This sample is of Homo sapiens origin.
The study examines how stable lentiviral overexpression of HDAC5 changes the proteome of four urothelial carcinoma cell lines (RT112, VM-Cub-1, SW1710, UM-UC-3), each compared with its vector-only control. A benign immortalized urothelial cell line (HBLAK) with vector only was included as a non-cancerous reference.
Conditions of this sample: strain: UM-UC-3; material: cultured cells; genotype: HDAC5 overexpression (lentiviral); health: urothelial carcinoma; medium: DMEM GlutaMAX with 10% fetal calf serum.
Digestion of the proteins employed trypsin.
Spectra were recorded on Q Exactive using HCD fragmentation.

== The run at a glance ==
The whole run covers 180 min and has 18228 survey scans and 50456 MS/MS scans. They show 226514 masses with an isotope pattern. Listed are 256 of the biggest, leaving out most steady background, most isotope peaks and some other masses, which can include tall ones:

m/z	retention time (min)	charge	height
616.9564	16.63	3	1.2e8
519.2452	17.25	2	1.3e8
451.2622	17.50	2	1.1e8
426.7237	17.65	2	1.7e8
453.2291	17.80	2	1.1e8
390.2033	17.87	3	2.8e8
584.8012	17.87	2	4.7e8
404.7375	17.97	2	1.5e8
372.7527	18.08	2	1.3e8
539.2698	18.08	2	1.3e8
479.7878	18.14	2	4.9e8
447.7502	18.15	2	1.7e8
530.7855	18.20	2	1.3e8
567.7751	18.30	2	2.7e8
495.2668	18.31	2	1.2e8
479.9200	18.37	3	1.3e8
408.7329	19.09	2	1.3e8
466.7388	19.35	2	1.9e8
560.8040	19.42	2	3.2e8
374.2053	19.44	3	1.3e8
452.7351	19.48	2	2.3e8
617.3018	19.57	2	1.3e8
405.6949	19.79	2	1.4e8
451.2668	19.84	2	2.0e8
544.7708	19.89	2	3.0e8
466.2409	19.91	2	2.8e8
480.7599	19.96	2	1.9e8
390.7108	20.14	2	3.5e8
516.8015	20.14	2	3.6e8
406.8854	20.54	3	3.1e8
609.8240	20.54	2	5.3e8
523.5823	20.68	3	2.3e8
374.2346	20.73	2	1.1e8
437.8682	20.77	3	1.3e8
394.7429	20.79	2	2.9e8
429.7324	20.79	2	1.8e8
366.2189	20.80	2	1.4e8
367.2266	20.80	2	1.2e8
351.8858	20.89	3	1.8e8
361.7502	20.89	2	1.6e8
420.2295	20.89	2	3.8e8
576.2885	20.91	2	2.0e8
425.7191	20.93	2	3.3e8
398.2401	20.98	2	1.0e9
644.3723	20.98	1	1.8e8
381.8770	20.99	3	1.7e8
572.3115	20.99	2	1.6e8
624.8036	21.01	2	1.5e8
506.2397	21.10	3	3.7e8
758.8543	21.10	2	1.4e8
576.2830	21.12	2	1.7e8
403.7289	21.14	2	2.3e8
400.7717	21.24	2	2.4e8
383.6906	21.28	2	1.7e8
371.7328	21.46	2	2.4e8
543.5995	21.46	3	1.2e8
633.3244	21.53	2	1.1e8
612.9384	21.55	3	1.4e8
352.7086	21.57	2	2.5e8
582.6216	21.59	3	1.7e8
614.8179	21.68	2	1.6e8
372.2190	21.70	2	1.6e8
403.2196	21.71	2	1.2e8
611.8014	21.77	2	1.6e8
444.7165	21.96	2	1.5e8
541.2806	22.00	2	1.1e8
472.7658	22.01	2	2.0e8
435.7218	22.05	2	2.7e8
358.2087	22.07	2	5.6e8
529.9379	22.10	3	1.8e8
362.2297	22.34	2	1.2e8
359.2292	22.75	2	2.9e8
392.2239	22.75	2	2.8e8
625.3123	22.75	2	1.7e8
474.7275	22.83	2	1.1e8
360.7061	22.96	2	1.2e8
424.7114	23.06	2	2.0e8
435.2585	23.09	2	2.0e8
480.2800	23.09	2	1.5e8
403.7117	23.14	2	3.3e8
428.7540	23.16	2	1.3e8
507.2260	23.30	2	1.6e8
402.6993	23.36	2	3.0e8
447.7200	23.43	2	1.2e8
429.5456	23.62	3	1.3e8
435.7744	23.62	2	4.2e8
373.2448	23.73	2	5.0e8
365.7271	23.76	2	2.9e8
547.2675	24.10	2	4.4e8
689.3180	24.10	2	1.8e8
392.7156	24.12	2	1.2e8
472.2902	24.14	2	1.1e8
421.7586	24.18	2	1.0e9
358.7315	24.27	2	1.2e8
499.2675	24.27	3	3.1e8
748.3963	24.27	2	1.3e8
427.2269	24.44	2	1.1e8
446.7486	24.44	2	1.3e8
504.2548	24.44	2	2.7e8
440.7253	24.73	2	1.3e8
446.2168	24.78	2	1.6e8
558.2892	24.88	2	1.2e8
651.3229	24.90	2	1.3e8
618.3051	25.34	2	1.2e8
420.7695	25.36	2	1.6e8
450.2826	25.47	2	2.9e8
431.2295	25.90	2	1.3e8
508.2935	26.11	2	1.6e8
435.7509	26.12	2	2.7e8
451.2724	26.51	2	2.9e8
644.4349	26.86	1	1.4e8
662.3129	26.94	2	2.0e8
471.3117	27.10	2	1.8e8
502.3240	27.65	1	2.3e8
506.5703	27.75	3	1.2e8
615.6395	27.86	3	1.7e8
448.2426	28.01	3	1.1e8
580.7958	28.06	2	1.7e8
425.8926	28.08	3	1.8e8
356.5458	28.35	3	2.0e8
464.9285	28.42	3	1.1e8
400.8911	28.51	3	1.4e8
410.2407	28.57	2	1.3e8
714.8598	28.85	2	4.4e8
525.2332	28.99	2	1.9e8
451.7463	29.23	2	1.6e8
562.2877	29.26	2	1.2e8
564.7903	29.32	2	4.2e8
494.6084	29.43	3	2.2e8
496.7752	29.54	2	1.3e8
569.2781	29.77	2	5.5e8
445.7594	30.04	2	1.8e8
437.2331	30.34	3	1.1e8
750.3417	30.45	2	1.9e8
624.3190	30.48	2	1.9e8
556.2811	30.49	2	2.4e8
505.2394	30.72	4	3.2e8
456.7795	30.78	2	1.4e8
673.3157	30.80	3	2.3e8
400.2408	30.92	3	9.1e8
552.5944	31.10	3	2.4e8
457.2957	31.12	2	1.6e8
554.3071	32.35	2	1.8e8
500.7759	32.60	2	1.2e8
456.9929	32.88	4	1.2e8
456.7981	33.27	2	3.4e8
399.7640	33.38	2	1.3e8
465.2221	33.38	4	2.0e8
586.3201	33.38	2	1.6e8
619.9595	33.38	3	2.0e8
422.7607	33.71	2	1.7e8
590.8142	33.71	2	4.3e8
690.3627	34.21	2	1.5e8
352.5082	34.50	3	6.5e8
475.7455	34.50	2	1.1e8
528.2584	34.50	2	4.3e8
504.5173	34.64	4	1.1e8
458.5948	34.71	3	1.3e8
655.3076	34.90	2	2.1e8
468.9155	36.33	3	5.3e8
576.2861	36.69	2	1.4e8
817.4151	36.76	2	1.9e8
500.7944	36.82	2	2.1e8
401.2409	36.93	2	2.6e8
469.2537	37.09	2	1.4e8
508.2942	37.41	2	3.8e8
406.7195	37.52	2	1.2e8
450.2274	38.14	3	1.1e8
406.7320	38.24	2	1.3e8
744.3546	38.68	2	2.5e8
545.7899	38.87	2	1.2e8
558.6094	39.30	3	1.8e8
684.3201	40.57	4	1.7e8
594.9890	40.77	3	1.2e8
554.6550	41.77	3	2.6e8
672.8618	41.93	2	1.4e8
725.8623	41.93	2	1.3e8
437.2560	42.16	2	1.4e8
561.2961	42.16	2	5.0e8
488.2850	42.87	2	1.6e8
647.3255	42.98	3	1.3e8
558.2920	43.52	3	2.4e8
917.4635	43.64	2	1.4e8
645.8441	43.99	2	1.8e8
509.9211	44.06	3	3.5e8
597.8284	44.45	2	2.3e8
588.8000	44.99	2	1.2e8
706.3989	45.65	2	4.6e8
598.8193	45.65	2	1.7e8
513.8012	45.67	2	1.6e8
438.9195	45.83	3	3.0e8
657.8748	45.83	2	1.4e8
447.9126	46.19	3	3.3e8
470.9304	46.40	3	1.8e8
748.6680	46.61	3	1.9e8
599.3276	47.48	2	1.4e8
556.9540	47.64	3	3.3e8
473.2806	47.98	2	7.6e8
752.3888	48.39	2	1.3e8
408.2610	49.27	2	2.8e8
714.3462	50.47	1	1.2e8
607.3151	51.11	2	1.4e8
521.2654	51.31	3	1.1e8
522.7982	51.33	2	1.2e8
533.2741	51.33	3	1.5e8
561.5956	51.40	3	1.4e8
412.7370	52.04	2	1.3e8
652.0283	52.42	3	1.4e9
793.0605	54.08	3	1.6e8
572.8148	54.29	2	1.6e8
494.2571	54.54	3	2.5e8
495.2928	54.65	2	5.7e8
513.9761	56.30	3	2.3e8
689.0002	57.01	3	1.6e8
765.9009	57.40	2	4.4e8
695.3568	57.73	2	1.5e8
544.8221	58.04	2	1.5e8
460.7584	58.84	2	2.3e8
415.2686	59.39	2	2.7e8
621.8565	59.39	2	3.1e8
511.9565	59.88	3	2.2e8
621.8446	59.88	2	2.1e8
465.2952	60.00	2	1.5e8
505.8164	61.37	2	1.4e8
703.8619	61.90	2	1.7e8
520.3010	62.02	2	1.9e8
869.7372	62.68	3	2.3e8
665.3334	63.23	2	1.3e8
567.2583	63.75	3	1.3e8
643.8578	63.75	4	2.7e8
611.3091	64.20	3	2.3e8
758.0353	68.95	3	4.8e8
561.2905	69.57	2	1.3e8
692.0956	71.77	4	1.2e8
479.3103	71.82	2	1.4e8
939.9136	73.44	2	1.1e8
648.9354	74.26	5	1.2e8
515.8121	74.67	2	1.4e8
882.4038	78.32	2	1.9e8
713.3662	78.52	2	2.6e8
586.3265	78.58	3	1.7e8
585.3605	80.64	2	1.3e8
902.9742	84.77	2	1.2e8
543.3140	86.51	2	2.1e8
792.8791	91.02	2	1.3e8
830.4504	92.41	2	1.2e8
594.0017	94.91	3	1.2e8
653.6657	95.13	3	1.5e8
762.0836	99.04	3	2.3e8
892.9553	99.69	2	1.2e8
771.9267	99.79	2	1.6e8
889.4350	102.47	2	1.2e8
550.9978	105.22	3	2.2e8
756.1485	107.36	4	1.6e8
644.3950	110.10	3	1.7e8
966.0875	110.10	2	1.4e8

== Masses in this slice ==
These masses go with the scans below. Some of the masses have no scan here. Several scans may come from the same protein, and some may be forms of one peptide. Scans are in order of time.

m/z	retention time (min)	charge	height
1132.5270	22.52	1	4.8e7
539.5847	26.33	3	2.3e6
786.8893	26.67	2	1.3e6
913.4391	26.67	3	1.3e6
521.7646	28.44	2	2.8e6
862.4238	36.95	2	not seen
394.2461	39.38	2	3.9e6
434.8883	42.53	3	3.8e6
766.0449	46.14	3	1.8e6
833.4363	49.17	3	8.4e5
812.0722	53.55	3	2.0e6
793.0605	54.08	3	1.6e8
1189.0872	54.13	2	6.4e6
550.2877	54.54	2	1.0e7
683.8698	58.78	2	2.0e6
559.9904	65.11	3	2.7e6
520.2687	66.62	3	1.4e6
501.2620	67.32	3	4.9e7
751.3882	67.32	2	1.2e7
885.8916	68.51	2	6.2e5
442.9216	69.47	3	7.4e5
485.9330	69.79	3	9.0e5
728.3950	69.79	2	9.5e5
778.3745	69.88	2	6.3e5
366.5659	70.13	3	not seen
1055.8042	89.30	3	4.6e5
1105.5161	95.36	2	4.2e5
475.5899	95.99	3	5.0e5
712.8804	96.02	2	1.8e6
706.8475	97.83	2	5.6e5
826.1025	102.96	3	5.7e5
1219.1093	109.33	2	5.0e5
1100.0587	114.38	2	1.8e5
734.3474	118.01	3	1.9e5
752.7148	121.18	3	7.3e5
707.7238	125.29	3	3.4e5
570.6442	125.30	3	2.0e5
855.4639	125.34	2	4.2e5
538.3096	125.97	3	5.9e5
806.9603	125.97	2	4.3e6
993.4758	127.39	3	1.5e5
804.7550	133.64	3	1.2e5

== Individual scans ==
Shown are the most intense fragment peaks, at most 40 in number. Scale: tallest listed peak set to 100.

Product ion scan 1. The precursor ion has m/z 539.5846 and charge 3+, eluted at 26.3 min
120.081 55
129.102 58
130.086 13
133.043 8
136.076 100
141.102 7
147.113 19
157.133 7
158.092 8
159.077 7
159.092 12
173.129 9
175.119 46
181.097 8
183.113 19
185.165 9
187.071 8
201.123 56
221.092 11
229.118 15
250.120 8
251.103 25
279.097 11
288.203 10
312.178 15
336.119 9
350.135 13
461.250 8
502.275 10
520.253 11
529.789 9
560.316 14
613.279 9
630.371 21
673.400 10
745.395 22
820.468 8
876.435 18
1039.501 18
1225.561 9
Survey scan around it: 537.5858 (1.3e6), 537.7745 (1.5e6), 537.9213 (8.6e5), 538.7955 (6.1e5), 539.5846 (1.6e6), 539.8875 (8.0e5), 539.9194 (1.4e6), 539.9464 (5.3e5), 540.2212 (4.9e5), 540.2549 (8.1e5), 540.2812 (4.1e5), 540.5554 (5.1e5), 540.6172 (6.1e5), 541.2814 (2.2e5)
Proposed sequence: IDYGEYMDKNNVR, almost certain
Protein: Single-stranded DNA-binding protein, mitochondrial (SSBP1, Q04837)
Fragment matches:
imm Y 136.076
y1-NH3 158.092
internal-GE-CO 159.077
y1 175.119
internal-GE 187.071
a2 201.123
internal-YG 221.092
b2 229.118
internal-DY-CO 251.103
internal-DY 279.097
internal-DYG 336.119
internal-YGE 350.135
y4 502.275
y8²⁺ 520.253
y10²⁺ 613.279
y5 630.371
y6 745.395
y7 876.435
y8 1039.501
y10 1225.561

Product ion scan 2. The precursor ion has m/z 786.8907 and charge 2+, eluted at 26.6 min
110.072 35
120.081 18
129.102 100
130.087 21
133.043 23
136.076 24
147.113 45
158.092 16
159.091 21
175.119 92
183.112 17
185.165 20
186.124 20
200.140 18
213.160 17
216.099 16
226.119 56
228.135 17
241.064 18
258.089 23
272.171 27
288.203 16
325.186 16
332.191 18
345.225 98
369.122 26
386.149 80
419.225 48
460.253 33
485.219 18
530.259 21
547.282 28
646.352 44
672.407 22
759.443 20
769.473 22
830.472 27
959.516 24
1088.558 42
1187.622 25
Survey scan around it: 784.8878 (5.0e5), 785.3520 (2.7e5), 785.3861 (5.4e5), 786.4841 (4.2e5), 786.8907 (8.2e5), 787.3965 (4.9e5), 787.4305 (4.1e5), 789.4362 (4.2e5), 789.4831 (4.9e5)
Proposed sequence: C[Carbamidomethyl]PQVEEAIVQSGQK, almost certain
Protein: Guanine nucleotide-binding protein-like 3 (GNL3, Q9BVP2)
Fragment matches:
y1-H2O 129.102
y1-NH3 130.087
a1 133.043
y1 147.113
internal-IV-CO 185.165
internal-QV-CO 200.140
internal-IV 213.160
internal-QS 216.099
internal-PQ 226.119
internal-QV 228.135
b2 258.089
internal-PQV 325.186
y3 332.191
b3-NH3 369.122
b3 386.149
y4 419.225
b4 485.219
y5-NH3 530.259
y5 547.282
y6 646.352
y7 759.443
y8 830.472
y9 959.516
y10 1088.558
y11 1187.622

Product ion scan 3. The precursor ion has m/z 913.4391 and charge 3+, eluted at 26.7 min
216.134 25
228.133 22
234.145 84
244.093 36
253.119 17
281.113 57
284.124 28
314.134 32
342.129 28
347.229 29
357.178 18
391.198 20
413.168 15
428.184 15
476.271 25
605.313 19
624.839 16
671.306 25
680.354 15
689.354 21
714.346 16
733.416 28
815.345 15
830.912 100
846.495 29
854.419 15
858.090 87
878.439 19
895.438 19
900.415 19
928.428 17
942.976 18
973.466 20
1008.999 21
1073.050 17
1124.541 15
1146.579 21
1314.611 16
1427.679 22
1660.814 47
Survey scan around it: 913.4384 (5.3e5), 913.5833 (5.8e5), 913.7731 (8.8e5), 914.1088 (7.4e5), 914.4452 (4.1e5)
Proposed sequence: no peptide assigned

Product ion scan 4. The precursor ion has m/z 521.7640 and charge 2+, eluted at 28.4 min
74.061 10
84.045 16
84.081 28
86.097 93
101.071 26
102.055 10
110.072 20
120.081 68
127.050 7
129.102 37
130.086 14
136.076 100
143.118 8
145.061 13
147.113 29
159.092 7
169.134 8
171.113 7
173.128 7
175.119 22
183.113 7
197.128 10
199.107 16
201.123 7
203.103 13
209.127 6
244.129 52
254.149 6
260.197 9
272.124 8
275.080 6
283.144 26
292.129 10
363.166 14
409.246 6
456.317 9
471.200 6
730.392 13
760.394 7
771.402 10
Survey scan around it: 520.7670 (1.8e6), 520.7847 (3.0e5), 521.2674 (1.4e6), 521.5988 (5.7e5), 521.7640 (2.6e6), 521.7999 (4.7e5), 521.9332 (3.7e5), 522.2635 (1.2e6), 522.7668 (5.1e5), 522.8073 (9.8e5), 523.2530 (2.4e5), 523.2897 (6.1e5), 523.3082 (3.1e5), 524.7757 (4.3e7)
Proposed sequence: unknown

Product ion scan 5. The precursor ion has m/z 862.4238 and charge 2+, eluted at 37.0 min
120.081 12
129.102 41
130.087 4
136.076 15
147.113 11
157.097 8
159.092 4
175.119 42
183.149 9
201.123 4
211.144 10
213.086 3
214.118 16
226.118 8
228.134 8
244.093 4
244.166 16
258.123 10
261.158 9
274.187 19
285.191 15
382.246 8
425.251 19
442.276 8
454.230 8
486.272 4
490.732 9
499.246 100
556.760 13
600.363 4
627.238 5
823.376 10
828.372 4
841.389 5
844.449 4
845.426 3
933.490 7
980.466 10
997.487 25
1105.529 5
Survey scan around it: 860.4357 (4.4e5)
Proposed sequence: GVGVALDDPYENYRR, highly likely
Protein: Calcium homeostasis endoplasmic reticulum protein (CHERP, Q8IWX8)
Fragment matches:
a2 129.102
imm Y 136.076
b2 157.097
y1 175.119
internal-DP 213.086
b3 214.118
internal-GVA 228.134
internal-EN 244.093
y7-NH3²⁺ 490.732
y7²⁺ 499.246
y8²⁺ 556.760
internal-PYENYR 823.376
y7-NH3 980.466
y7 997.487

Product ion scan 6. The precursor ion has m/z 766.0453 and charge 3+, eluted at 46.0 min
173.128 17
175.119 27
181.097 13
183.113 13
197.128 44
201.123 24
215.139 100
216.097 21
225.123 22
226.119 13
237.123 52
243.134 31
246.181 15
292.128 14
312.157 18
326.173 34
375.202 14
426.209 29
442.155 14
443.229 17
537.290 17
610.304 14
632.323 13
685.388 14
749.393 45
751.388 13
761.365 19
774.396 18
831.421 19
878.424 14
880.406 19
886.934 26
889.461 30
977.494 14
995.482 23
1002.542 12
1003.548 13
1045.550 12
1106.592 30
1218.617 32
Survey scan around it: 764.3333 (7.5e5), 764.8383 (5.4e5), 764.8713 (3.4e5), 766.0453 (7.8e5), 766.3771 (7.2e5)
Proposed sequence: ELTYQNTDLSEIKEEEQVK, almost certain
Protein: Leucine-rich repeat flightless-interacting protein 1 (LRRFIP1, Q32MZ4)
Fragment matches:
a2 215.139
b2-H2O 225.123
b2 243.134
y2 246.181
b3-H2O 326.173
y5 632.323
y6 761.365
y13²⁺ 774.396
y14²⁺ 831.421
y15-NH3²⁺ 886.934
y7 889.461
y8 1002.542
y8 13C 1003.548
y10 1218.617

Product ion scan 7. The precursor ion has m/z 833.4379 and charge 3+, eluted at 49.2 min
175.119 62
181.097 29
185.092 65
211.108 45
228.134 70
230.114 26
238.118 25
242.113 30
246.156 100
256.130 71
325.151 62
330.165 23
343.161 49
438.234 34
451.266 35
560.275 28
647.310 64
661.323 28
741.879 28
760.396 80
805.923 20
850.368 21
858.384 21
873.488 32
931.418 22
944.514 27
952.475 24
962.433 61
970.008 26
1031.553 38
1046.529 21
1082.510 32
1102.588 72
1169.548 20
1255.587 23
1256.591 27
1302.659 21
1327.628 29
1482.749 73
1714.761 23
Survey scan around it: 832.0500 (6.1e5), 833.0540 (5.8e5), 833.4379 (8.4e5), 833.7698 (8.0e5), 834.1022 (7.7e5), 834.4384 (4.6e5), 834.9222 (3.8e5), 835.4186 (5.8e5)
Proposed sequence: none found

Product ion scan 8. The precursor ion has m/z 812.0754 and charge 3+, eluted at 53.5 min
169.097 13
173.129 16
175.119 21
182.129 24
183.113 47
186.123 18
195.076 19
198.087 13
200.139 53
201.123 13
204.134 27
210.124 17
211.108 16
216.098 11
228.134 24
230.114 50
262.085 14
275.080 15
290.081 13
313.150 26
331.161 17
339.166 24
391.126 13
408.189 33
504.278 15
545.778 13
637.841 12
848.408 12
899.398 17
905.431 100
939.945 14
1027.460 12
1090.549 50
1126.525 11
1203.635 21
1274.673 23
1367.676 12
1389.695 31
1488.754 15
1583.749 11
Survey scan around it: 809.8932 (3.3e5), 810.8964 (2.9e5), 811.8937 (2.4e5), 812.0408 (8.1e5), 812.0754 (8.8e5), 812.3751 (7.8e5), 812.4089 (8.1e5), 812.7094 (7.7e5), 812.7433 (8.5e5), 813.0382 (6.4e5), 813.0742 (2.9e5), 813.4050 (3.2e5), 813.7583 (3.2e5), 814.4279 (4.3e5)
Proposed sequence: QVQSLTC[Carbamidomethyl]EVDALK[Carbamidomethyl]GTNESLER, highly likely
Protein: Vimentin (VIM, P08670)
Fragment matches:
internal-SL-CO 173.129
y1 175.119
internal-SL-H2O 183.113
internal-QS-H2O 198.087
a2 200.139
internal-SL 201.123
b2-H2O 210.124
b2-NH3 211.108
internal-QS 216.098
b2 228.134
internal-TC[Carbamidomethyl] 262.085
internal-C[Carbamidomethyl]E 290.081
b3-NH3 339.166
internal-TC[Carbamidomethyl]E 391.126
y4 504.278
y9²⁺ 545.778
y11²⁺ 637.841
y7 848.408
y8 905.431
y16²⁺ 939.945
y9 1090.549
y10 1203.635
y11 1274.673
y12 1389.695
y13 1488.754

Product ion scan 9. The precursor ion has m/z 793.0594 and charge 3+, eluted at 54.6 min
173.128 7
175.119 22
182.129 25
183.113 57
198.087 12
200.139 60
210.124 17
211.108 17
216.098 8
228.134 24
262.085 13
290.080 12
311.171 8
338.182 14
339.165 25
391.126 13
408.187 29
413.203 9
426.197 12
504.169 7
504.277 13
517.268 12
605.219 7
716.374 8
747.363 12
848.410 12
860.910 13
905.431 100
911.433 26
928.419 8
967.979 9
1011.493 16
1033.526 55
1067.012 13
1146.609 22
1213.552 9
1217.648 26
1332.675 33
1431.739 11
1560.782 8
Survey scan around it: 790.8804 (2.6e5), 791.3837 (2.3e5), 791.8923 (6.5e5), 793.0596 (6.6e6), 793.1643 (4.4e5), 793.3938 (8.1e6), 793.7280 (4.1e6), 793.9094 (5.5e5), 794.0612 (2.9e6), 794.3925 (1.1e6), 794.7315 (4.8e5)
Relative to scan 8, the neutral mass is about 57.05 Da lighter. The peaks in common include scan 8's b2, y1, y4, y7 and y8. Shifted by that mass, divided by the ion's charge: scan 8's y10 to 1146.609, y11 to 1217.648, y12 to 1332.675, y16²⁺ to 911.433.
Proposed sequence: QVQSLTC[Carbamidomethyl]EVDALKGTNESLER, almost certain
Protein: Vimentin (VIM, P08670)
Fragment matches:
y1 175.119
internal-QS-H2O 198.087
a2 200.139
b2-H2O 210.124
b2-NH3 211.108
internal-QS 216.098
b2 228.134
internal-TC[Carbamidomethyl] 262.085
internal-C[Carbamidomethyl]E 290.080
b3-H2O 338.182
b3-NH3 339.165
internal-TC[Carbamidomethyl]E 391.126
b4-NH3 426.197
y4 504.277
y9²⁺ 517.268
y13²⁺ 716.374
y6 747.363
y7 848.410
y15²⁺ 860.910
y8 905.431
y16²⁺ 911.433
b8-H2O 928.419
y17²⁺ 967.979
y18²⁺ 1011.493
y9 1033.526
y19-NH3²⁺ 1067.012
y10 1146.609
b11-H2O 1213.552
y11 1217.648
y12 1332.675
y13 1431.739
y14 1560.782

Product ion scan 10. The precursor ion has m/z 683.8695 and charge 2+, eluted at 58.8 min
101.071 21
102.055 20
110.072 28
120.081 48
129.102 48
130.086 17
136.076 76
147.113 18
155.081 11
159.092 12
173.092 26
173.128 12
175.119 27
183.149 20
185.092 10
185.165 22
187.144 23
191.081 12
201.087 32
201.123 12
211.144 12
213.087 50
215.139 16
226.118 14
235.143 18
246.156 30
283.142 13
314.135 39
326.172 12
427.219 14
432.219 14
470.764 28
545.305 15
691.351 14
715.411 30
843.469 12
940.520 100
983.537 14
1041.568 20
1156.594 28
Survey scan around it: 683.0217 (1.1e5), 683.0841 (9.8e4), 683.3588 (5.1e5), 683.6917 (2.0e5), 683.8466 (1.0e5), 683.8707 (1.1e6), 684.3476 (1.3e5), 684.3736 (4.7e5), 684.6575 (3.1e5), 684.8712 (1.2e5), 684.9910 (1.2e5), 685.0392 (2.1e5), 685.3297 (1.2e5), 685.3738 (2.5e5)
Proposed sequence: LPDTPQGLLGEAR, almost certain
Protein: Endoglin (ENG, P17813)
Fragment matches:
imm Q 101.071
imm E 102.055
y1 175.119
a2 183.149
b2 211.144
y2 246.156
internal-PQG 283.142
internal-PDT 314.135
b3 326.172
b4 427.219
y4 432.219
y9²⁺ 470.764
y5 545.305
y7 715.411
y8 843.469
y9 940.520
y10 1041.568
y11 1156.594

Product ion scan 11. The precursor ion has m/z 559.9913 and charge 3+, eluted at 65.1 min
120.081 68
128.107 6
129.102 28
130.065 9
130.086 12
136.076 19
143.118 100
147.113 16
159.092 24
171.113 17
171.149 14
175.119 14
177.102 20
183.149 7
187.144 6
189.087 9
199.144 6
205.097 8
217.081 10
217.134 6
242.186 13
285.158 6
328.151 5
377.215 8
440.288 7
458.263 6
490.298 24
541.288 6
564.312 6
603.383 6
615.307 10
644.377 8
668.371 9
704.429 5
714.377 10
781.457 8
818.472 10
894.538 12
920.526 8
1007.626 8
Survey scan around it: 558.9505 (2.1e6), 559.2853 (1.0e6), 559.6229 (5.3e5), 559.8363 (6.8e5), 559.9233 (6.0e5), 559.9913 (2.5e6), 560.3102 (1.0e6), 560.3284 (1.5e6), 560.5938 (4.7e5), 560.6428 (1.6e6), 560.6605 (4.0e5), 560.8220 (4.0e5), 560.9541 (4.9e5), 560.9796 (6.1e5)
Proposed sequence: AVSEGNLLLLHEALAK, highly likely
Protein: PCI domain-containing protein 2 (PCID2, Q5JVF3)
Fragment matches:
y1-H2O 129.102
y1-NH3 130.086
a2 143.118
y1 147.113
b2 171.113
y6 668.371
y7 781.457
y8 894.538
y9 1007.626
Looks chimeric with: KGTDVNVFNTILTTR, 3+, precursor 560.31. Ions: y1 175.119, y3 377.215, y4 490.298, y5 603.383, b6 615.307, y6 704.429, b7 714.377, y7 818.472

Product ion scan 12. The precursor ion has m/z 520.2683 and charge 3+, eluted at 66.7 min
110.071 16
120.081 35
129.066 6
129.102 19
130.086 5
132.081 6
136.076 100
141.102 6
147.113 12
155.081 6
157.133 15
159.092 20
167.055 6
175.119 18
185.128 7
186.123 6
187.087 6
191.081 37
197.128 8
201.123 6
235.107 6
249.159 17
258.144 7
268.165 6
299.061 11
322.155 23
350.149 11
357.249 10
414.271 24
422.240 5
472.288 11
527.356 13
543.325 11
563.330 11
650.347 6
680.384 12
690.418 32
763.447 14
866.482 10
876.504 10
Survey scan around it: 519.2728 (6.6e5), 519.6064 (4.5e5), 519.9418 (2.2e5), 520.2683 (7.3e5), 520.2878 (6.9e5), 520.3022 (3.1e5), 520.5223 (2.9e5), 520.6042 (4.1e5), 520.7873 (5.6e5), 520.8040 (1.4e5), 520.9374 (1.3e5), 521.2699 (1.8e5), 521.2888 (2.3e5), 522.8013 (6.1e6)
Proposed sequence: [Carbamidomethyl]-GFKDQIYDIFQK, less likely; or GFK[Carbamidomethyl]DQIYDIFQK, less likely
Protein: Eukaryotic initiation factor 4A-I (EIF4A1, P60842), if the peptide is right
Fragment matches (first sequence):
imm F 120.081
y1-H2O 129.102
y1-NH3 130.086
imm Y 136.076
y1 147.113
y2-NH3 258.144
y4²⁺ 268.165
y3 422.240
y5 650.347

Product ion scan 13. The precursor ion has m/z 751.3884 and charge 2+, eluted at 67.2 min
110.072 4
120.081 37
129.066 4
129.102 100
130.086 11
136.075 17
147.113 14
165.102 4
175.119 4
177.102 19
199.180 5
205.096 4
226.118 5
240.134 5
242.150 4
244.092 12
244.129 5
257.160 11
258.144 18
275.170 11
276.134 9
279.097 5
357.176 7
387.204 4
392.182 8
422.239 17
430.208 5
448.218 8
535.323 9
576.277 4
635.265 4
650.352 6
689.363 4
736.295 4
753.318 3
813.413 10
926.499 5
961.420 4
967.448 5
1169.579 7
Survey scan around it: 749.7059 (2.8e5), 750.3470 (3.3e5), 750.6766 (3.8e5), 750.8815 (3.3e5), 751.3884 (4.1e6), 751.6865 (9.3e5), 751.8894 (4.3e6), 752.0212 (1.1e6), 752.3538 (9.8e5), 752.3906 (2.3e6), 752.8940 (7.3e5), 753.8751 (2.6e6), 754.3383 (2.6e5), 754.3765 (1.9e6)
Proposed sequence: GFKDQIYDIFQK, almost certain
Protein: Eukaryotic initiation factor 4A-I (EIF4A1, P60842)
Fragment matches:
imm F 120.081
y1-H2O 129.102
y1-NH3 130.086
imm Y 136.075
y1 147.113
a2 177.102
b2 205.096
internal-QI 242.150
internal-DQ 244.092
internal-KD 244.129
y2-H2O 257.160
y2-NH3 258.144
y2 275.170
internal-FQ 276.134
internal-YD 279.097
internal-DQI 357.176
internal-IYD 392.182
y3 422.239
b4-H2O 430.208
b4 448.218
y4 535.323
b5 576.277
y5 650.352
b6 689.363
y6 813.413
y7 926.499
b8 967.448
y9 1169.579

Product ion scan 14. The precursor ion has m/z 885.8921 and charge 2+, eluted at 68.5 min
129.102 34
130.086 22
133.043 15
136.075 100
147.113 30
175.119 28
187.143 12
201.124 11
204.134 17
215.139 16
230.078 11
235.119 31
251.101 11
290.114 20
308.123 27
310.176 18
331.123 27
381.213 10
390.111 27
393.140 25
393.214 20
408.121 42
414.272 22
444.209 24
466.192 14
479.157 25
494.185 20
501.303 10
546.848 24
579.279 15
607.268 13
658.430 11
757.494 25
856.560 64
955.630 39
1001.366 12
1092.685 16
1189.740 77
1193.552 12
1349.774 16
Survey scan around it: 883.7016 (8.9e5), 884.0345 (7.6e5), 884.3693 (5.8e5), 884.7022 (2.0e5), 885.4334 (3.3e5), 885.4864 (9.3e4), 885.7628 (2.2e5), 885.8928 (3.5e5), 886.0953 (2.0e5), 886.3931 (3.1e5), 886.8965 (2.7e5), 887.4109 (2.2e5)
Proposed sequence: C[Pyro-carbamidomethyl]TYAVGNHDFIEAYK, more likely than not
Protein: PCI domain-containing protein 2 (PCID2, Q5JVF3), if the peptide is right
Fragment matches:
y1-H2O 129.102
y1-NH3 130.086
imm Y 136.075
y1 147.113
y2 310.176
y3 381.213
b3-H2O 390.111
b3 408.121
b4 479.157
b9 1001.366
y10 1193.552

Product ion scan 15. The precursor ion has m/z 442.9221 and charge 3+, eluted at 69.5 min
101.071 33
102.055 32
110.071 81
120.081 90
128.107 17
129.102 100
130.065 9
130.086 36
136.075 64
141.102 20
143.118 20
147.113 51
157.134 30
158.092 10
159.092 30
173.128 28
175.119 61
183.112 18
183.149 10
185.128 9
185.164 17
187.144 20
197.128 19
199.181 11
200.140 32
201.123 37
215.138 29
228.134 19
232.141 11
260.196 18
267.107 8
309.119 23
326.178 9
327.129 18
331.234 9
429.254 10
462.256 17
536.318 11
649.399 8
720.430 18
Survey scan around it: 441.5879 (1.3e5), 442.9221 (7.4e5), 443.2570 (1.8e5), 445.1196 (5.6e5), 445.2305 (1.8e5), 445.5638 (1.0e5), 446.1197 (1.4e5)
Proposed sequence: INIEHALTFLR, almost certain
Protein: Nesprin-2 (SYNE2, Q8WXH0)
Fragment matches:
imm E 102.055
imm H 110.071
imm F 120.081
y1-NH3 158.092
y1 175.119
a2 200.140
b2 228.134
y7²⁺ 429.254
y4 536.318
y5 649.399
y6 720.430

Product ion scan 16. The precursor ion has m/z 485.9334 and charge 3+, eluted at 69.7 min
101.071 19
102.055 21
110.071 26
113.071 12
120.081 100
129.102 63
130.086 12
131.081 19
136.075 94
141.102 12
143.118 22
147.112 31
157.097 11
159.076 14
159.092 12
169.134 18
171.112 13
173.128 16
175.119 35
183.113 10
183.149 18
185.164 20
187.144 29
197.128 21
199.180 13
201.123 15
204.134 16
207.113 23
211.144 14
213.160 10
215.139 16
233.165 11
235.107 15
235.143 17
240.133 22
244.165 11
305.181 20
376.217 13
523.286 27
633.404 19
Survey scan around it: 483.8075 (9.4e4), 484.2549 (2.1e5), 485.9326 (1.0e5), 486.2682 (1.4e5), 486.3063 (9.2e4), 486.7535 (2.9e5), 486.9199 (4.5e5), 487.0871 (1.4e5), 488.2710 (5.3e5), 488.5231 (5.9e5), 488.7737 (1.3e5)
Proposed sequence: GTVAYVGATLFATGK, highly likely
Protein: Dynactin subunit 1 (DCTN1, Q14203)
Fragment matches:
imm F 120.081
y1-H2O 129.102
y1-NH3 130.086
a2 131.081
imm Y 136.075
internal-VA-CO 143.118
y1 147.112
internal-VG 157.097
b2 159.076
internal-VA 171.112
internal-TV-CO 173.128
internal-TV-H2O 183.113
internal-TL-CO 187.144
internal-TL-H2O 197.128
internal-TV 201.123
y2 204.134
internal-AY-CO 207.113
internal-TL 215.139
internal-AY 235.107
b3-H2O 240.133
y3 305.181
y4 376.217
y5 523.286

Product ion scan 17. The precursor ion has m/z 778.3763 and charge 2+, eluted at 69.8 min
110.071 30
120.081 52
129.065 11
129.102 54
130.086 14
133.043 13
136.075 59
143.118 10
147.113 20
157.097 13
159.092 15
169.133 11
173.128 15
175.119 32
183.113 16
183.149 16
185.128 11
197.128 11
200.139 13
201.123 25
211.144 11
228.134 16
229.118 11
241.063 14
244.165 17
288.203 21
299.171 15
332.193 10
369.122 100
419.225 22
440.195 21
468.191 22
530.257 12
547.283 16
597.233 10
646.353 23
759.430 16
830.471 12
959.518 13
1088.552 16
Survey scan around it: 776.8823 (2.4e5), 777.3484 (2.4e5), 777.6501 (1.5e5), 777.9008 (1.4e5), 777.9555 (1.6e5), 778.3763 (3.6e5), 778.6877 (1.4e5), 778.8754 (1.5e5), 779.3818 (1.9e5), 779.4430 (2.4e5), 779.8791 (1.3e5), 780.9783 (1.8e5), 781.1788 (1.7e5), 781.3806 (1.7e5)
Against scan 2, the neutral mass is about 17.03 Da lighter. Shared peaks include scan 2's y3, y4, y5, y6, y7, y8, y9 and y10. Shifted by that mass: that scan's b2 to 241.063, b3 to 369.122, b4 to 468.191.
Proposed sequence: C[Pyro-carbamidomethyl]PQVEEAIVQSGQK, more likely than not
Protein: Guanine nucleotide-binding protein-like 3 (GNL3, Q9BVP2), if the peptide is right
Fragment matches:
y1-H2O 129.102
y1-NH3 130.086
y1 147.113
b2 241.063
y3 332.193
b3 369.122
y4 419.225
a4 440.195
b4 468.191
y5-NH3 530.257
y5 547.283
b5 597.233
y6 646.353
y7 759.430
y8 830.471
y9 959.518
y10 1088.552

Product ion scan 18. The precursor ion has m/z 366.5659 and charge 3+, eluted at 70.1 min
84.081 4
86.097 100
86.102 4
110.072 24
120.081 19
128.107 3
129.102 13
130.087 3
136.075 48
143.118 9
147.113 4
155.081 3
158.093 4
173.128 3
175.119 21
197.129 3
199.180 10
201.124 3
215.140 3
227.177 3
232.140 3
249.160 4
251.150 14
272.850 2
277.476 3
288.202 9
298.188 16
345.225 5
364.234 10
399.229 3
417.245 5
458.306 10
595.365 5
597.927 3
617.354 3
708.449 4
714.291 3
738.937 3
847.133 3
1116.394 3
Proposed sequence: YLLLHLLGR, almost certain
Protein: Serine/threonine-protein kinase tousled-like 1 (TLK1, Q9UKI8) (or a close relative)
Fragment matches:
imm L/I 86.097
imm H 110.072
imm Y 136.075
y1-NH3 158.093
y1 175.119
internal-LL-CO 199.180
internal-LL 227.177
y2 232.140
a2 249.160
internal-LH 251.150
y5²⁺ 298.188
y3 345.225
internal-LLH 364.234
y4 458.306
y5 595.365
y6 708.449

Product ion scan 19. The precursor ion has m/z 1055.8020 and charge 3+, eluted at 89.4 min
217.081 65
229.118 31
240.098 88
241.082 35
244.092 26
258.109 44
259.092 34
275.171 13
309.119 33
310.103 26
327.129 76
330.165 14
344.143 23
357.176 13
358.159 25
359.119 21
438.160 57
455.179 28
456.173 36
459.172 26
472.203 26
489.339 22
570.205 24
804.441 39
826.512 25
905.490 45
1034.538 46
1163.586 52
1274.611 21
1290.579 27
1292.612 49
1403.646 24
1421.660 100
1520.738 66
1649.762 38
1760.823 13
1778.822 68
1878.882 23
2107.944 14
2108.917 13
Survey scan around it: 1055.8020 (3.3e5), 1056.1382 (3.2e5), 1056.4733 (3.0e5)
Proposed sequence: EQSELDQDLDDVEEVEEEETGEETKLK, highly likely
Protein: Nucleosome assembly protein 1-like 1 (NAP1L1, P55209)
Fragment matches:
internal-SE 217.081
internal-LD 229.118
b2-H2O 240.098
b2-NH3 241.082
internal-DQ 244.092
b2 258.109
internal-EE 259.092
b3-H2O 327.129
internal-SEL 330.165
internal-DLD 344.143
internal-LDQ 357.176
internal-ELD 358.159
internal-DQD 359.119
b4-H2O 456.173
internal-DLDD 459.172
internal-LDQD 472.203
y4 489.339
y7 804.441
y8 905.490
y9 1034.538
y10 1163.586
y11-H2O 1274.611
y11 1292.612
y12-H2O 1403.646
y12 1421.660
y13 1520.738
y14 1649.762
y15-H2O 1760.823
y15 1778.822
y18 2107.944

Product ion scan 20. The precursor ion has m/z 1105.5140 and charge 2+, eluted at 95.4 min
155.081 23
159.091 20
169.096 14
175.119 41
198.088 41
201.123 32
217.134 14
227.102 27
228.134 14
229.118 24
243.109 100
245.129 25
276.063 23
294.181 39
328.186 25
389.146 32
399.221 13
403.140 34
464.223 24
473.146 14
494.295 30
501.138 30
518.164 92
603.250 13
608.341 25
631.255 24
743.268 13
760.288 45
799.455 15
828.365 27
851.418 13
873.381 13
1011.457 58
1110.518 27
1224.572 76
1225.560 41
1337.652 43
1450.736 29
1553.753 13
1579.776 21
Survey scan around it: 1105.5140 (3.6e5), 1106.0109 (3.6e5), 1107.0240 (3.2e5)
Proposed sequence: [Carbamidomethyl]-GQC[Carbamidomethyl]DLELINVC[Carbamidomethyl]NENSLFK, more likely than not
Protein: Clathrin heavy chain 1 (CLTC, Q00610), if the peptide is right
Fragment matches:
internal-SL 201.123
internal-IN 228.134
internal-DL 229.118
b2 243.109
internal-C[Carbamidomethyl]D 276.063
y2 294.181
internal-C[Carbamidomethyl]DL 389.146
b3 403.140
y4 494.295
b4-NH3 501.138
b4 518.164
y5 608.341
b5 631.255
b6-NH3 743.268
b6 760.288
y7 851.418
b7 873.381
y8 1011.457
y9 1110.518
y10 1224.572
y11 1337.652
y12 1450.736
y13 1579.776

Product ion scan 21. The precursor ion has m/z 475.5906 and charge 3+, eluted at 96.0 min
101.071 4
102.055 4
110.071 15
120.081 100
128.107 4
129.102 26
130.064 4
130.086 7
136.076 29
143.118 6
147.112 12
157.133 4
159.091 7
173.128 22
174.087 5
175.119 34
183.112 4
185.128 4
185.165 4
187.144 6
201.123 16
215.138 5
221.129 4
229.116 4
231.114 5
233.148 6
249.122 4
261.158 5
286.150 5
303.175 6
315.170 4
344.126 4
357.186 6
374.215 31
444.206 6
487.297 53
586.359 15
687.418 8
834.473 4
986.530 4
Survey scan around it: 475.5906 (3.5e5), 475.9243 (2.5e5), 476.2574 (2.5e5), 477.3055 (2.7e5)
Proposed sequence: NSLEFFTVLAQR, almost certain
Protein: Guanine nucleotide-binding protein-like 3 (GNL3, Q9BVP2)
Fragment matches:
imm Q 101.071
imm E 102.055
imm F 120.081
internal-LA-CO 157.133
internal-SL-CO 173.128
a2 174.087
y1 175.119
internal-SL-H2O 183.112
internal-LA 185.128
internal-SL 201.123
internal-FT-CO 221.129
internal-FT-H2O 231.114
internal-FT 249.122
y2-NH3 286.150
y2 303.175
b3 315.170
y3-NH3 357.186
y3 374.215
b4 444.206
y4 487.297
y5 586.359
y6 687.418
y7 834.473

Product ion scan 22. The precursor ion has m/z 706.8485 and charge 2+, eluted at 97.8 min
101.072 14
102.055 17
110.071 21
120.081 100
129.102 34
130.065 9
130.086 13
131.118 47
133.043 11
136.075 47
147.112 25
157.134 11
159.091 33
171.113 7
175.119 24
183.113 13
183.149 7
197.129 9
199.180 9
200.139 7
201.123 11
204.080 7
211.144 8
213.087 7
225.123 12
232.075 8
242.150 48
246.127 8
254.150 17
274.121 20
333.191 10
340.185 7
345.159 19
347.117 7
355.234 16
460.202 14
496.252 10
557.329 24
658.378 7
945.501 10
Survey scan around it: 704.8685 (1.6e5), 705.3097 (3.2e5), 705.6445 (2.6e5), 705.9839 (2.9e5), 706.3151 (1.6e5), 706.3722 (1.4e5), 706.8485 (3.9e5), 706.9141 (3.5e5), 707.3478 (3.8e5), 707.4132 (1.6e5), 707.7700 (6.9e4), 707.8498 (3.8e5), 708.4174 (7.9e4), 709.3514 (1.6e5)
Proposed sequence: LC[Carbamidomethyl]AIC[Carbamidomethyl]WLYWK, almost certain
Protein: Metastasis-associated protein MTA3 (MTA3, Q9BTC8)
Fragment matches:
y1-H2O 129.102
y1-NH3 130.086
imm C(cam) 133.043
imm Y 136.075
y1 147.112
imm W 159.091
a2 246.127
b2 274.121
y2 333.191
b3 345.159
internal-IC[Carbamidomethyl]W 460.202
y3 496.252
Looks chimeric with: LQLLTWTPLEAK, 2+, precursor 706.91. Ions: b2 242.150, b3 355.234, y5 557.329, y6 658.378, y8 945.501

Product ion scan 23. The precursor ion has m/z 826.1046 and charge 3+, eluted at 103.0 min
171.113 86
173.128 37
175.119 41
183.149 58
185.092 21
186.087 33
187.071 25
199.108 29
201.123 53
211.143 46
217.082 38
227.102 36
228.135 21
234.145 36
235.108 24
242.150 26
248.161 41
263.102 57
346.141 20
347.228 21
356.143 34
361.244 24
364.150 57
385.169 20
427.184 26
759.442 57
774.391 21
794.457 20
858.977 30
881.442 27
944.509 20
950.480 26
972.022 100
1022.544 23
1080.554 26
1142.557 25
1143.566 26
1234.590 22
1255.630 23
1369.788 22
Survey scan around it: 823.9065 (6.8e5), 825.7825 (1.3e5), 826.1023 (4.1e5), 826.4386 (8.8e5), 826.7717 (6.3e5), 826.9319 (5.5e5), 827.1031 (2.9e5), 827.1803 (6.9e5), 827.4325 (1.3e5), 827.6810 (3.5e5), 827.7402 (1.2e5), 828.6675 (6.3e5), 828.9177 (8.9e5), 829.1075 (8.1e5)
Proposed sequence: AVFDTPEEAFGVLRPVC[Carbamidomethyl]VQLTK, highly likely
Protein: TELO2-interacting protein 1 homolog (TTI1, O43156)
Fragment matches:
b2 171.113
y2 248.161
internal-FDT-H2O 346.141
internal-PEE 356.143
y3 361.244
internal-FDT 364.150
internal-PEEA 427.184
y14²⁺ 794.457
y15²⁺ 858.977
y8 944.509
y17²⁺ 972.022
y18²⁺ 1022.544
y12 1369.788

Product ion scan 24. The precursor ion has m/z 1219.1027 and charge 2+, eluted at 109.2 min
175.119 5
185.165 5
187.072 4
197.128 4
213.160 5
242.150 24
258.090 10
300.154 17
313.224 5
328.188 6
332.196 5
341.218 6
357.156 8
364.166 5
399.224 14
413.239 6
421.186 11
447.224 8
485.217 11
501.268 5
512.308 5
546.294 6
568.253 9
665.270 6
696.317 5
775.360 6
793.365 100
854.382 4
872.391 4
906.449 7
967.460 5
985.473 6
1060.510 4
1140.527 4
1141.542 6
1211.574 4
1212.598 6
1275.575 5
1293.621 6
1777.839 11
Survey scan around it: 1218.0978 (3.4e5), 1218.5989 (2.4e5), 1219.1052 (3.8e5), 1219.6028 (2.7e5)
Proposed sequence: VLDALFPC[Carbamidomethyl]VQGGTTAIPGAFGC[Carbamidomethyl]GK as its M+1 isotope, highly likely
Protein: V-type proton ATPase catalytic subunit A (ATP6V1A, P38606)
Fragment matches:
a2 185.165
internal-DA 187.072
b2 213.160
internal-PC[Carbamidomethyl] 258.090
internal-LDA 300.154
b3 328.188
internal-ALF 332.196
internal-PC[Carbamidomethyl]V 357.156
y3 364.166
b4 399.224
internal-LDAL 413.239
y4 421.186
internal-DALF 447.224
internal-PC[Carbamidomethyl]VQ 485.217
b5 512.308
y5 568.253
y7 696.317
y8 793.365
y9 906.449
y14 1293.621
y18 1777.839

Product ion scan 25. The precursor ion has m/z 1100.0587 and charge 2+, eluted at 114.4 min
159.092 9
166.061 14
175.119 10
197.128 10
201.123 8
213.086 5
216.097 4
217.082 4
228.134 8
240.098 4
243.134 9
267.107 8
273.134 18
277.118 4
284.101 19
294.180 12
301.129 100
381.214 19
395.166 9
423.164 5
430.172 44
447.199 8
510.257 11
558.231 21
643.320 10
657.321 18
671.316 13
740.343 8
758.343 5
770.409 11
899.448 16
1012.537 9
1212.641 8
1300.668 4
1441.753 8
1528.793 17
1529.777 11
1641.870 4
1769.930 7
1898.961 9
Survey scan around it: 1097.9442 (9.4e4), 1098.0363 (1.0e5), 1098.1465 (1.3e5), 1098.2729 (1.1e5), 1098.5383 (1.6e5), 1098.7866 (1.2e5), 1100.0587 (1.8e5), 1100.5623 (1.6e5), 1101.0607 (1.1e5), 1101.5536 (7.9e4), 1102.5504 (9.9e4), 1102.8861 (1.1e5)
Proposed sequence: YHEQLSTQSLIELFESFK, almost certain
Protein: Clathrin heavy chain 1 (CLTC, Q00610)
Fragment matches:
internal-LS 201.123
internal-QS 216.097
internal-ES 217.082
internal-IE 243.134
internal-HE 267.107
a2 273.134
internal-FE 277.118
y2 294.180
b2 301.129
y3 381.214
internal-HEQ 395.166
b3 430.172
y4 510.257
b4 558.231
a5 643.320
y5 657.321
b5 671.316
b6-H2O 740.343
b6 758.343
y6 770.409
y7 899.448
y8 1012.537
y10 1212.641
b11 1300.668
y12 1441.753
y13 1528.793
y14 1641.870
y15 1769.930
y16 1898.961

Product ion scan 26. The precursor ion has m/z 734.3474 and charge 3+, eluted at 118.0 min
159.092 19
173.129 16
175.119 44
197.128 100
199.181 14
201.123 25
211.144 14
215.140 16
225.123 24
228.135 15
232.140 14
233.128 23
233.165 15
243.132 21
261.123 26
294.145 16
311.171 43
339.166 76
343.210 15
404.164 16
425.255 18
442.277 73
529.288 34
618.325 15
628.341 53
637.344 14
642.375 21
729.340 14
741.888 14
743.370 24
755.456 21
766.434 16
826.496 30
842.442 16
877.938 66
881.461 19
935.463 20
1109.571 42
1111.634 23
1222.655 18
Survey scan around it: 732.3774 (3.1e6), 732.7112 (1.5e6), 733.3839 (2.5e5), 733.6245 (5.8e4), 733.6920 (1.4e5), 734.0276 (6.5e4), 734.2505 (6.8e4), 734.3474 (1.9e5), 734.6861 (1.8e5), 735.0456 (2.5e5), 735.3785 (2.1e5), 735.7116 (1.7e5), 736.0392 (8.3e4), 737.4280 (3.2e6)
Proposed sequence: unidentified

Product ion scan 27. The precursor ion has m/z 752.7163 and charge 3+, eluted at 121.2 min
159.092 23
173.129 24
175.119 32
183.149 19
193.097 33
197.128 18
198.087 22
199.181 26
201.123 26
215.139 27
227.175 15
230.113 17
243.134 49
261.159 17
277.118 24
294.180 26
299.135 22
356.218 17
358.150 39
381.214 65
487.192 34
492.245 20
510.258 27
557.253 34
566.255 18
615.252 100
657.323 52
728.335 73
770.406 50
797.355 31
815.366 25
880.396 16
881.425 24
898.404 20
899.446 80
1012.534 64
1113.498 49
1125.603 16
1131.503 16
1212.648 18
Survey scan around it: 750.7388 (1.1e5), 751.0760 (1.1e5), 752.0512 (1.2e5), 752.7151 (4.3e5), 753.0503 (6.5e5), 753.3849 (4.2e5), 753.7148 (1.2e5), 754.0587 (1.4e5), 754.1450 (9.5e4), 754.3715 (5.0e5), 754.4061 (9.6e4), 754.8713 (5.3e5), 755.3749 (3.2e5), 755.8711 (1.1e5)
Against scan 25, the neutral mass is about 57.02 Da heavier. The peaks in common include that scan's y2, y3, y4, y5, y6, y7, y8 and y10. Shifted by that mass: scan 25's b2 to 358.150, b3 to 487.192, b4 to 615.252, b5 to 728.335, b6 to 815.366.
Proposed sequence: [Carbamidomethyl]-YHEQLSTQSLIELFESFK, about even; or YH[Carbamidomethyl]EQLSTQSLIELFESFK, less likely
Protein: Clathrin heavy chain 1 (CLTC, Q00610), if the peptide is right
Fragment matches (first sequence):
internal-LS-CO 173.129
a1 193.097
internal-LI-CO 199.181
internal-LS 201.123
internal-IE-CO 215.139
internal-LI 227.175
internal-TQ 230.113
internal-IE 243.134
internal-LF 261.159
internal-FE 277.118
y2 294.180
internal-LIE 356.218
b2 358.150
y3 381.214
b3 487.192
y4-H2O 492.245
y4 510.258
b9-H2O²⁺ 557.253
b9²⁺ 566.255
b4 615.252
y5 657.323
b5 728.335
y6 770.406
b6-H2O 797.355
b6 815.366
b7-H2O 898.404
y7 899.446
y8 1012.534
b9-H2O 1113.498
b9 1131.503
y10 1212.648

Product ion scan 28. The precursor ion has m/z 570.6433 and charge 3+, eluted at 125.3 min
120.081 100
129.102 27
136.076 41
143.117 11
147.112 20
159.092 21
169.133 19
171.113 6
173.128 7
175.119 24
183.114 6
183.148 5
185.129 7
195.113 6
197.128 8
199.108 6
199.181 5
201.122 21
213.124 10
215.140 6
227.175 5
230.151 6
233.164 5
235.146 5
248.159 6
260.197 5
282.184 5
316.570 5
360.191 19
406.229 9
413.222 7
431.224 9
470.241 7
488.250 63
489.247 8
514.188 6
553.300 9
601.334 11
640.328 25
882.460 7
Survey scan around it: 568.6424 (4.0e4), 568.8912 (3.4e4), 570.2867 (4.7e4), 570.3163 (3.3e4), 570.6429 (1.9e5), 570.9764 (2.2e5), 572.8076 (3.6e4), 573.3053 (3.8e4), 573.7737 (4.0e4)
Proposed sequence: [Acetyl]-LGFAGLVQEISFGTTK, highly likely
Protein: T-complex protein 1 subunit epsilon (CCT5, P48643)
Fragment matches:
imm F 120.081
y1-H2O 129.102
internal-GL-CO 143.117
y1 147.112
internal-GL 171.113
internal-IS-CO 173.128
internal-IS-H2O 183.114
a2 185.129
b2-H2O 195.113
internal-IS 201.122
b2 213.124
y2-H2O 230.151
y2 248.159
b3 360.191
y4 406.229
b4-H2O 413.222
b4 431.224
b5-H2O 470.241
b5 488.250
y5 553.300
b6 601.334
y6 640.328
y8 882.460

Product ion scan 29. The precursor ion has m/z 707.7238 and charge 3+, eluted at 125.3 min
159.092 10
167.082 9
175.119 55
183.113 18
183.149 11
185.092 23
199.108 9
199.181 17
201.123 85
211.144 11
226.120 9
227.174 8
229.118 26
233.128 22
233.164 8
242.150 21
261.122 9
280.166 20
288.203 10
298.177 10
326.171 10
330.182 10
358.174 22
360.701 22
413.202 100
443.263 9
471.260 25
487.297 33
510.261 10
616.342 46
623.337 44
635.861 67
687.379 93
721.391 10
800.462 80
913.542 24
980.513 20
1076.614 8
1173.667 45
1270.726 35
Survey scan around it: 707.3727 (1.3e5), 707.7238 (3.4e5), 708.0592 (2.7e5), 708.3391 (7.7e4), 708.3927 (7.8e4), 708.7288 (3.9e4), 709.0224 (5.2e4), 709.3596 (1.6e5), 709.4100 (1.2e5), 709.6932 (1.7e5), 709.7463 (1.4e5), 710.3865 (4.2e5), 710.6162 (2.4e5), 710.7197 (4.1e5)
Proposed sequence: DLPSLDPLPPYILAEAQLR, almost certain
Protein: Cytoplasmic tRNA 2-thiolation protein 2 (CTU2, Q2VPK5)
Fragment matches:
internal-PS-H2O 167.082
y1 175.119
internal-LP-CO 183.149
internal-PS 185.092
internal-IL-CO 199.181
a2 201.123
internal-LP 211.144
internal-IL 227.174
b2 229.118
internal-PY-CO 233.128
internal-QL 242.150
internal-PY 261.122
y2 288.203
a3 298.177
b3 326.171
internal-PPY 358.174
b4 413.202
internal-LPPY 471.260
y4 487.297
y5 616.342
internal-PSLDPL 623.337
y11²⁺ 635.861
y6 687.379
y7 800.462
y8 913.542
y9 1076.614
y10 1173.667
y11 1270.726

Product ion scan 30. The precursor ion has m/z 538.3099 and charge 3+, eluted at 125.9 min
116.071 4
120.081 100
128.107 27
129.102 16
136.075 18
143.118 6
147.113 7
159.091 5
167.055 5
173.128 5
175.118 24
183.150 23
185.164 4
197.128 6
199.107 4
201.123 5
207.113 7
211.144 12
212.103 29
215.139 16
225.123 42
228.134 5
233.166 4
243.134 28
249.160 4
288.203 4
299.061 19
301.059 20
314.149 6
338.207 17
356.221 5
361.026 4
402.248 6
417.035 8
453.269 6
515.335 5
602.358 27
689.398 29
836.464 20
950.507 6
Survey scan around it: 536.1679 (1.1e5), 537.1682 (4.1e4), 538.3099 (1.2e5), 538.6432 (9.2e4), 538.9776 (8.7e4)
Proposed sequence: [Acetyl]-ISLPLPNFSSLNLR, highly likely
Protein: Vimentin (VIM, P08670)
Fragment matches:
imm F 120.081
a1 128.107
internal-SL-CO 173.128
y1 175.118
internal-LP-CO 183.150
internal-SL 201.123
internal-LP 211.144
internal-PN 212.103
a2 215.139
b2-H2O 225.123
internal-LN 228.134
b2 243.134
y2 288.203
b3-H2O 338.207
b3 356.221
y3 402.248
b4 453.269
y4 515.335
y5 602.358
y6 689.398
y7 836.464
y8 950.507

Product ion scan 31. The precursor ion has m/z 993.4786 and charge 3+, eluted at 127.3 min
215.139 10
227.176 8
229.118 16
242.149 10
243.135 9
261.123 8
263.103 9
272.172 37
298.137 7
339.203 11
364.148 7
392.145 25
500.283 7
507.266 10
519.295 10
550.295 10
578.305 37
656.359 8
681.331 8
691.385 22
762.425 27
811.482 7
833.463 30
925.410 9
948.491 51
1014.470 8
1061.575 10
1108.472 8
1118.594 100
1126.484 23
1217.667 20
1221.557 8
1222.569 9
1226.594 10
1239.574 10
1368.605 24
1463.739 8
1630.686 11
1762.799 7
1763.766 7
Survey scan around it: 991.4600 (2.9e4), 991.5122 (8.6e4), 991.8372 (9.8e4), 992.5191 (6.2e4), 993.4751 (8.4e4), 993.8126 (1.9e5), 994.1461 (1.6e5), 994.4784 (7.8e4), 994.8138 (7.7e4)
Proposed sequence: VDVVHMDENSLEFDMVGIDAAIANAFR, almost certain
Protein: DNA-directed RNA polymerases I and III subunit RPAC1 (POLR1C, O15160)
Fragment matches:
internal-LE-CO 215.139
internal-ID 229.118
internal-LE 243.135
internal-FD 263.103
internal-EFD 392.145
y4 507.266
b5 550.295
y5 578.305
b6 681.331
y6 691.385
y7 762.425
y8 833.463
b8 925.410
y9 948.491
y10 1061.575
b10-H2O 1108.472
y11 1118.594
b10 1126.484
y12 1217.667
b11-H2O 1221.557
b11-H2O 13C 1222.569
b11 1239.574
b12 1368.605
y14 1463.739
b14 1630.686

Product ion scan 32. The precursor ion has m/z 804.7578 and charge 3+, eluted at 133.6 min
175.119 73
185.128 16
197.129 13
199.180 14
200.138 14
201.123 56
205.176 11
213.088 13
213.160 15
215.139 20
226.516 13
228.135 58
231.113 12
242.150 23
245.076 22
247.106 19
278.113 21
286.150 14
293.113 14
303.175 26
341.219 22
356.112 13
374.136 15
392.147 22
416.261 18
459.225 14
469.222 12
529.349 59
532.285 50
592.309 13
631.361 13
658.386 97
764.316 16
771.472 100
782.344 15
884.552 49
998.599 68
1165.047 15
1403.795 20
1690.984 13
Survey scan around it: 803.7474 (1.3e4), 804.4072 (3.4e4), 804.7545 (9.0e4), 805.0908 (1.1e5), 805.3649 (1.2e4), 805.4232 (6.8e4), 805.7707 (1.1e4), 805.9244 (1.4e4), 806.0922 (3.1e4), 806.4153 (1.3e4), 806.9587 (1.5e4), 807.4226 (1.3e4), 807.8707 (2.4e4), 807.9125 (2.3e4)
Proposed sequence: EDFINYVQYEINLLELIQR, almost certain
Protein: U3 small nucleolar RNA-associated protein 6 homolog (UTP6, Q9NYH9)
Fragment matches:
y1 175.119
internal-IN-CO 200.138
internal-IN 228.135
internal-IQ 242.150
b2 245.076
internal-NY 278.113
y2-NH3 286.150
internal-YE 293.113
y2 303.175
internal-INL 341.219
b3-H2O 374.136
b3 392.147
y3 416.261
y4 529.349
y5 658.386
b6-H2O 764.316
y6 771.472
b6 782.344
y7 884.552
y8 998.599
y11 1403.795

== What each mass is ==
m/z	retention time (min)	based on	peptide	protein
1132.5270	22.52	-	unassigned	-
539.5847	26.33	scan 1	IDYGEYMDKNNVR	SSBP1
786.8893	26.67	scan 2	C[Carbamidomethyl]PQVEEAIVQSGQK	GNL3
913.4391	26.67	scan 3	unassigned	-
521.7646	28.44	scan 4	unassigned	-
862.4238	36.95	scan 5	GVGVALDDPYENYRR	CHERP
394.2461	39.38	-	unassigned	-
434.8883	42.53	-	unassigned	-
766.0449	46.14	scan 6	ELTYQNTDLSEIKEEEQVK	LRRFIP1
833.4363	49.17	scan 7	unassigned	-
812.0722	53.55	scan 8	QVQSLTC[Carbamidomethyl]EVDALK[Carbamidomethyl]GTNESLER	VIM
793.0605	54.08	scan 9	QVQSLTC[Carbamidomethyl]EVDALKGTNESLER	VIM
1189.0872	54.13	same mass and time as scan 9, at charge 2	QVQSLTC[Carbamidomethyl]EVDALKGTNESLER	VIM
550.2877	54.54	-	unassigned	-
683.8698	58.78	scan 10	LPDTPQGLLGEAR	ENG
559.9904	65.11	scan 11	AVSEGNLLLLHEALAK	PCID2
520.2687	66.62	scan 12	[Carbamidomethyl]-GFKDQIYDIFQK (only a guess)	EIF4A1, if the peptide is right
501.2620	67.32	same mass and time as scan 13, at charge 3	GFKDQIYDIFQK	EIF4A1
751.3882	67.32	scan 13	GFKDQIYDIFQK	EIF4A1
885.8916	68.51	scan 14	C[Pyro-carbamidomethyl]TYAVGNHDFIEAYK (uncertain)	PCID2, if the peptide is right
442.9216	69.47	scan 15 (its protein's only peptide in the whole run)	INIEHALTFLR	SYNE2 (rests on one peptide)
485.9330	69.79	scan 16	GTVAYVGATLFATGK	DCTN1
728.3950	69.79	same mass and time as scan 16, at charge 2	GTVAYVGATLFATGK	DCTN1
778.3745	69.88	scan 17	C[Pyro-carbamidomethyl]PQVEEAIVQSGQK (uncertain)	GNL3, if the peptide is right
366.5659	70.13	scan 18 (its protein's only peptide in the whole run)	YLLLHLLGR	TLK1 (or a close relative) (rests on one peptide)
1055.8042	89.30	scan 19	EQSELDQDLDDVEEVEEEETGEETKLK	NAP1L1
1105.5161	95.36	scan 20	[Carbamidomethyl]-GQC[Carbamidomethyl]DLELINVC[Carbamidomethyl]NENSLFK (uncertain)	CLTC, if the peptide is right
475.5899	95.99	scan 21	NSLEFFTVLAQR	GNL3
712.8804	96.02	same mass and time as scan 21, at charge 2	NSLEFFTVLAQR	GNL3
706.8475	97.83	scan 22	LC[Carbamidomethyl]AIC[Carbamidomethyl]WLYWK	MTA3
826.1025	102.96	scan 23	AVFDTPEEAFGVLRPVC[Carbamidomethyl]VQLTK	TTI1
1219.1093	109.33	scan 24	VLDALFPC[Carbamidomethyl]VQGGTTAIPGAFGC[Carbamidomethyl]GK as its M+1 isotope	ATP6V1A
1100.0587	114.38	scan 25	YHEQLSTQSLIELFESFK	CLTC
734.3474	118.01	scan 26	unassigned	-
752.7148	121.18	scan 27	[Carbamidomethyl]-YHEQLSTQSLIELFESFK (uncertain)	CLTC, if the peptide is right
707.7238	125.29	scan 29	DLPSLDPLPPYILAEAQLR	CTU2
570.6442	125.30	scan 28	[Acetyl]-LGFAGLVQEISFGTTK	CCT5
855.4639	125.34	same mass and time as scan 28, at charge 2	[Acetyl]-LGFAGLVQEISFGTTK	CCT5
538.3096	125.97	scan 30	[Acetyl]-ISLPLPNFSSLNLR	VIM
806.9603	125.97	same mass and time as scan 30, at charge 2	[Acetyl]-ISLPLPNFSSLNLR	VIM
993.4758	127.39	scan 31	VDVVHMDENSLEFDMVGIDAAIANAFR	POLR1C
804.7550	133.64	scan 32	EDFINYVQYEINLLELIQR	UTP6

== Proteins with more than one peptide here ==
- Scans 2 and 21: 2 peptides of Guanine nucleotide-binding protein-like 3 (GNL3, Q9BVP2). These scans cover residues 158-171 and 360-371 of its 549 residues. Scan 17 may belong here too.
- Scans 8, 9 and 30: 2 peptides of Vimentin (VIM, P08670). These scans cover residues 322-342 and 411-424 of its 466 residues.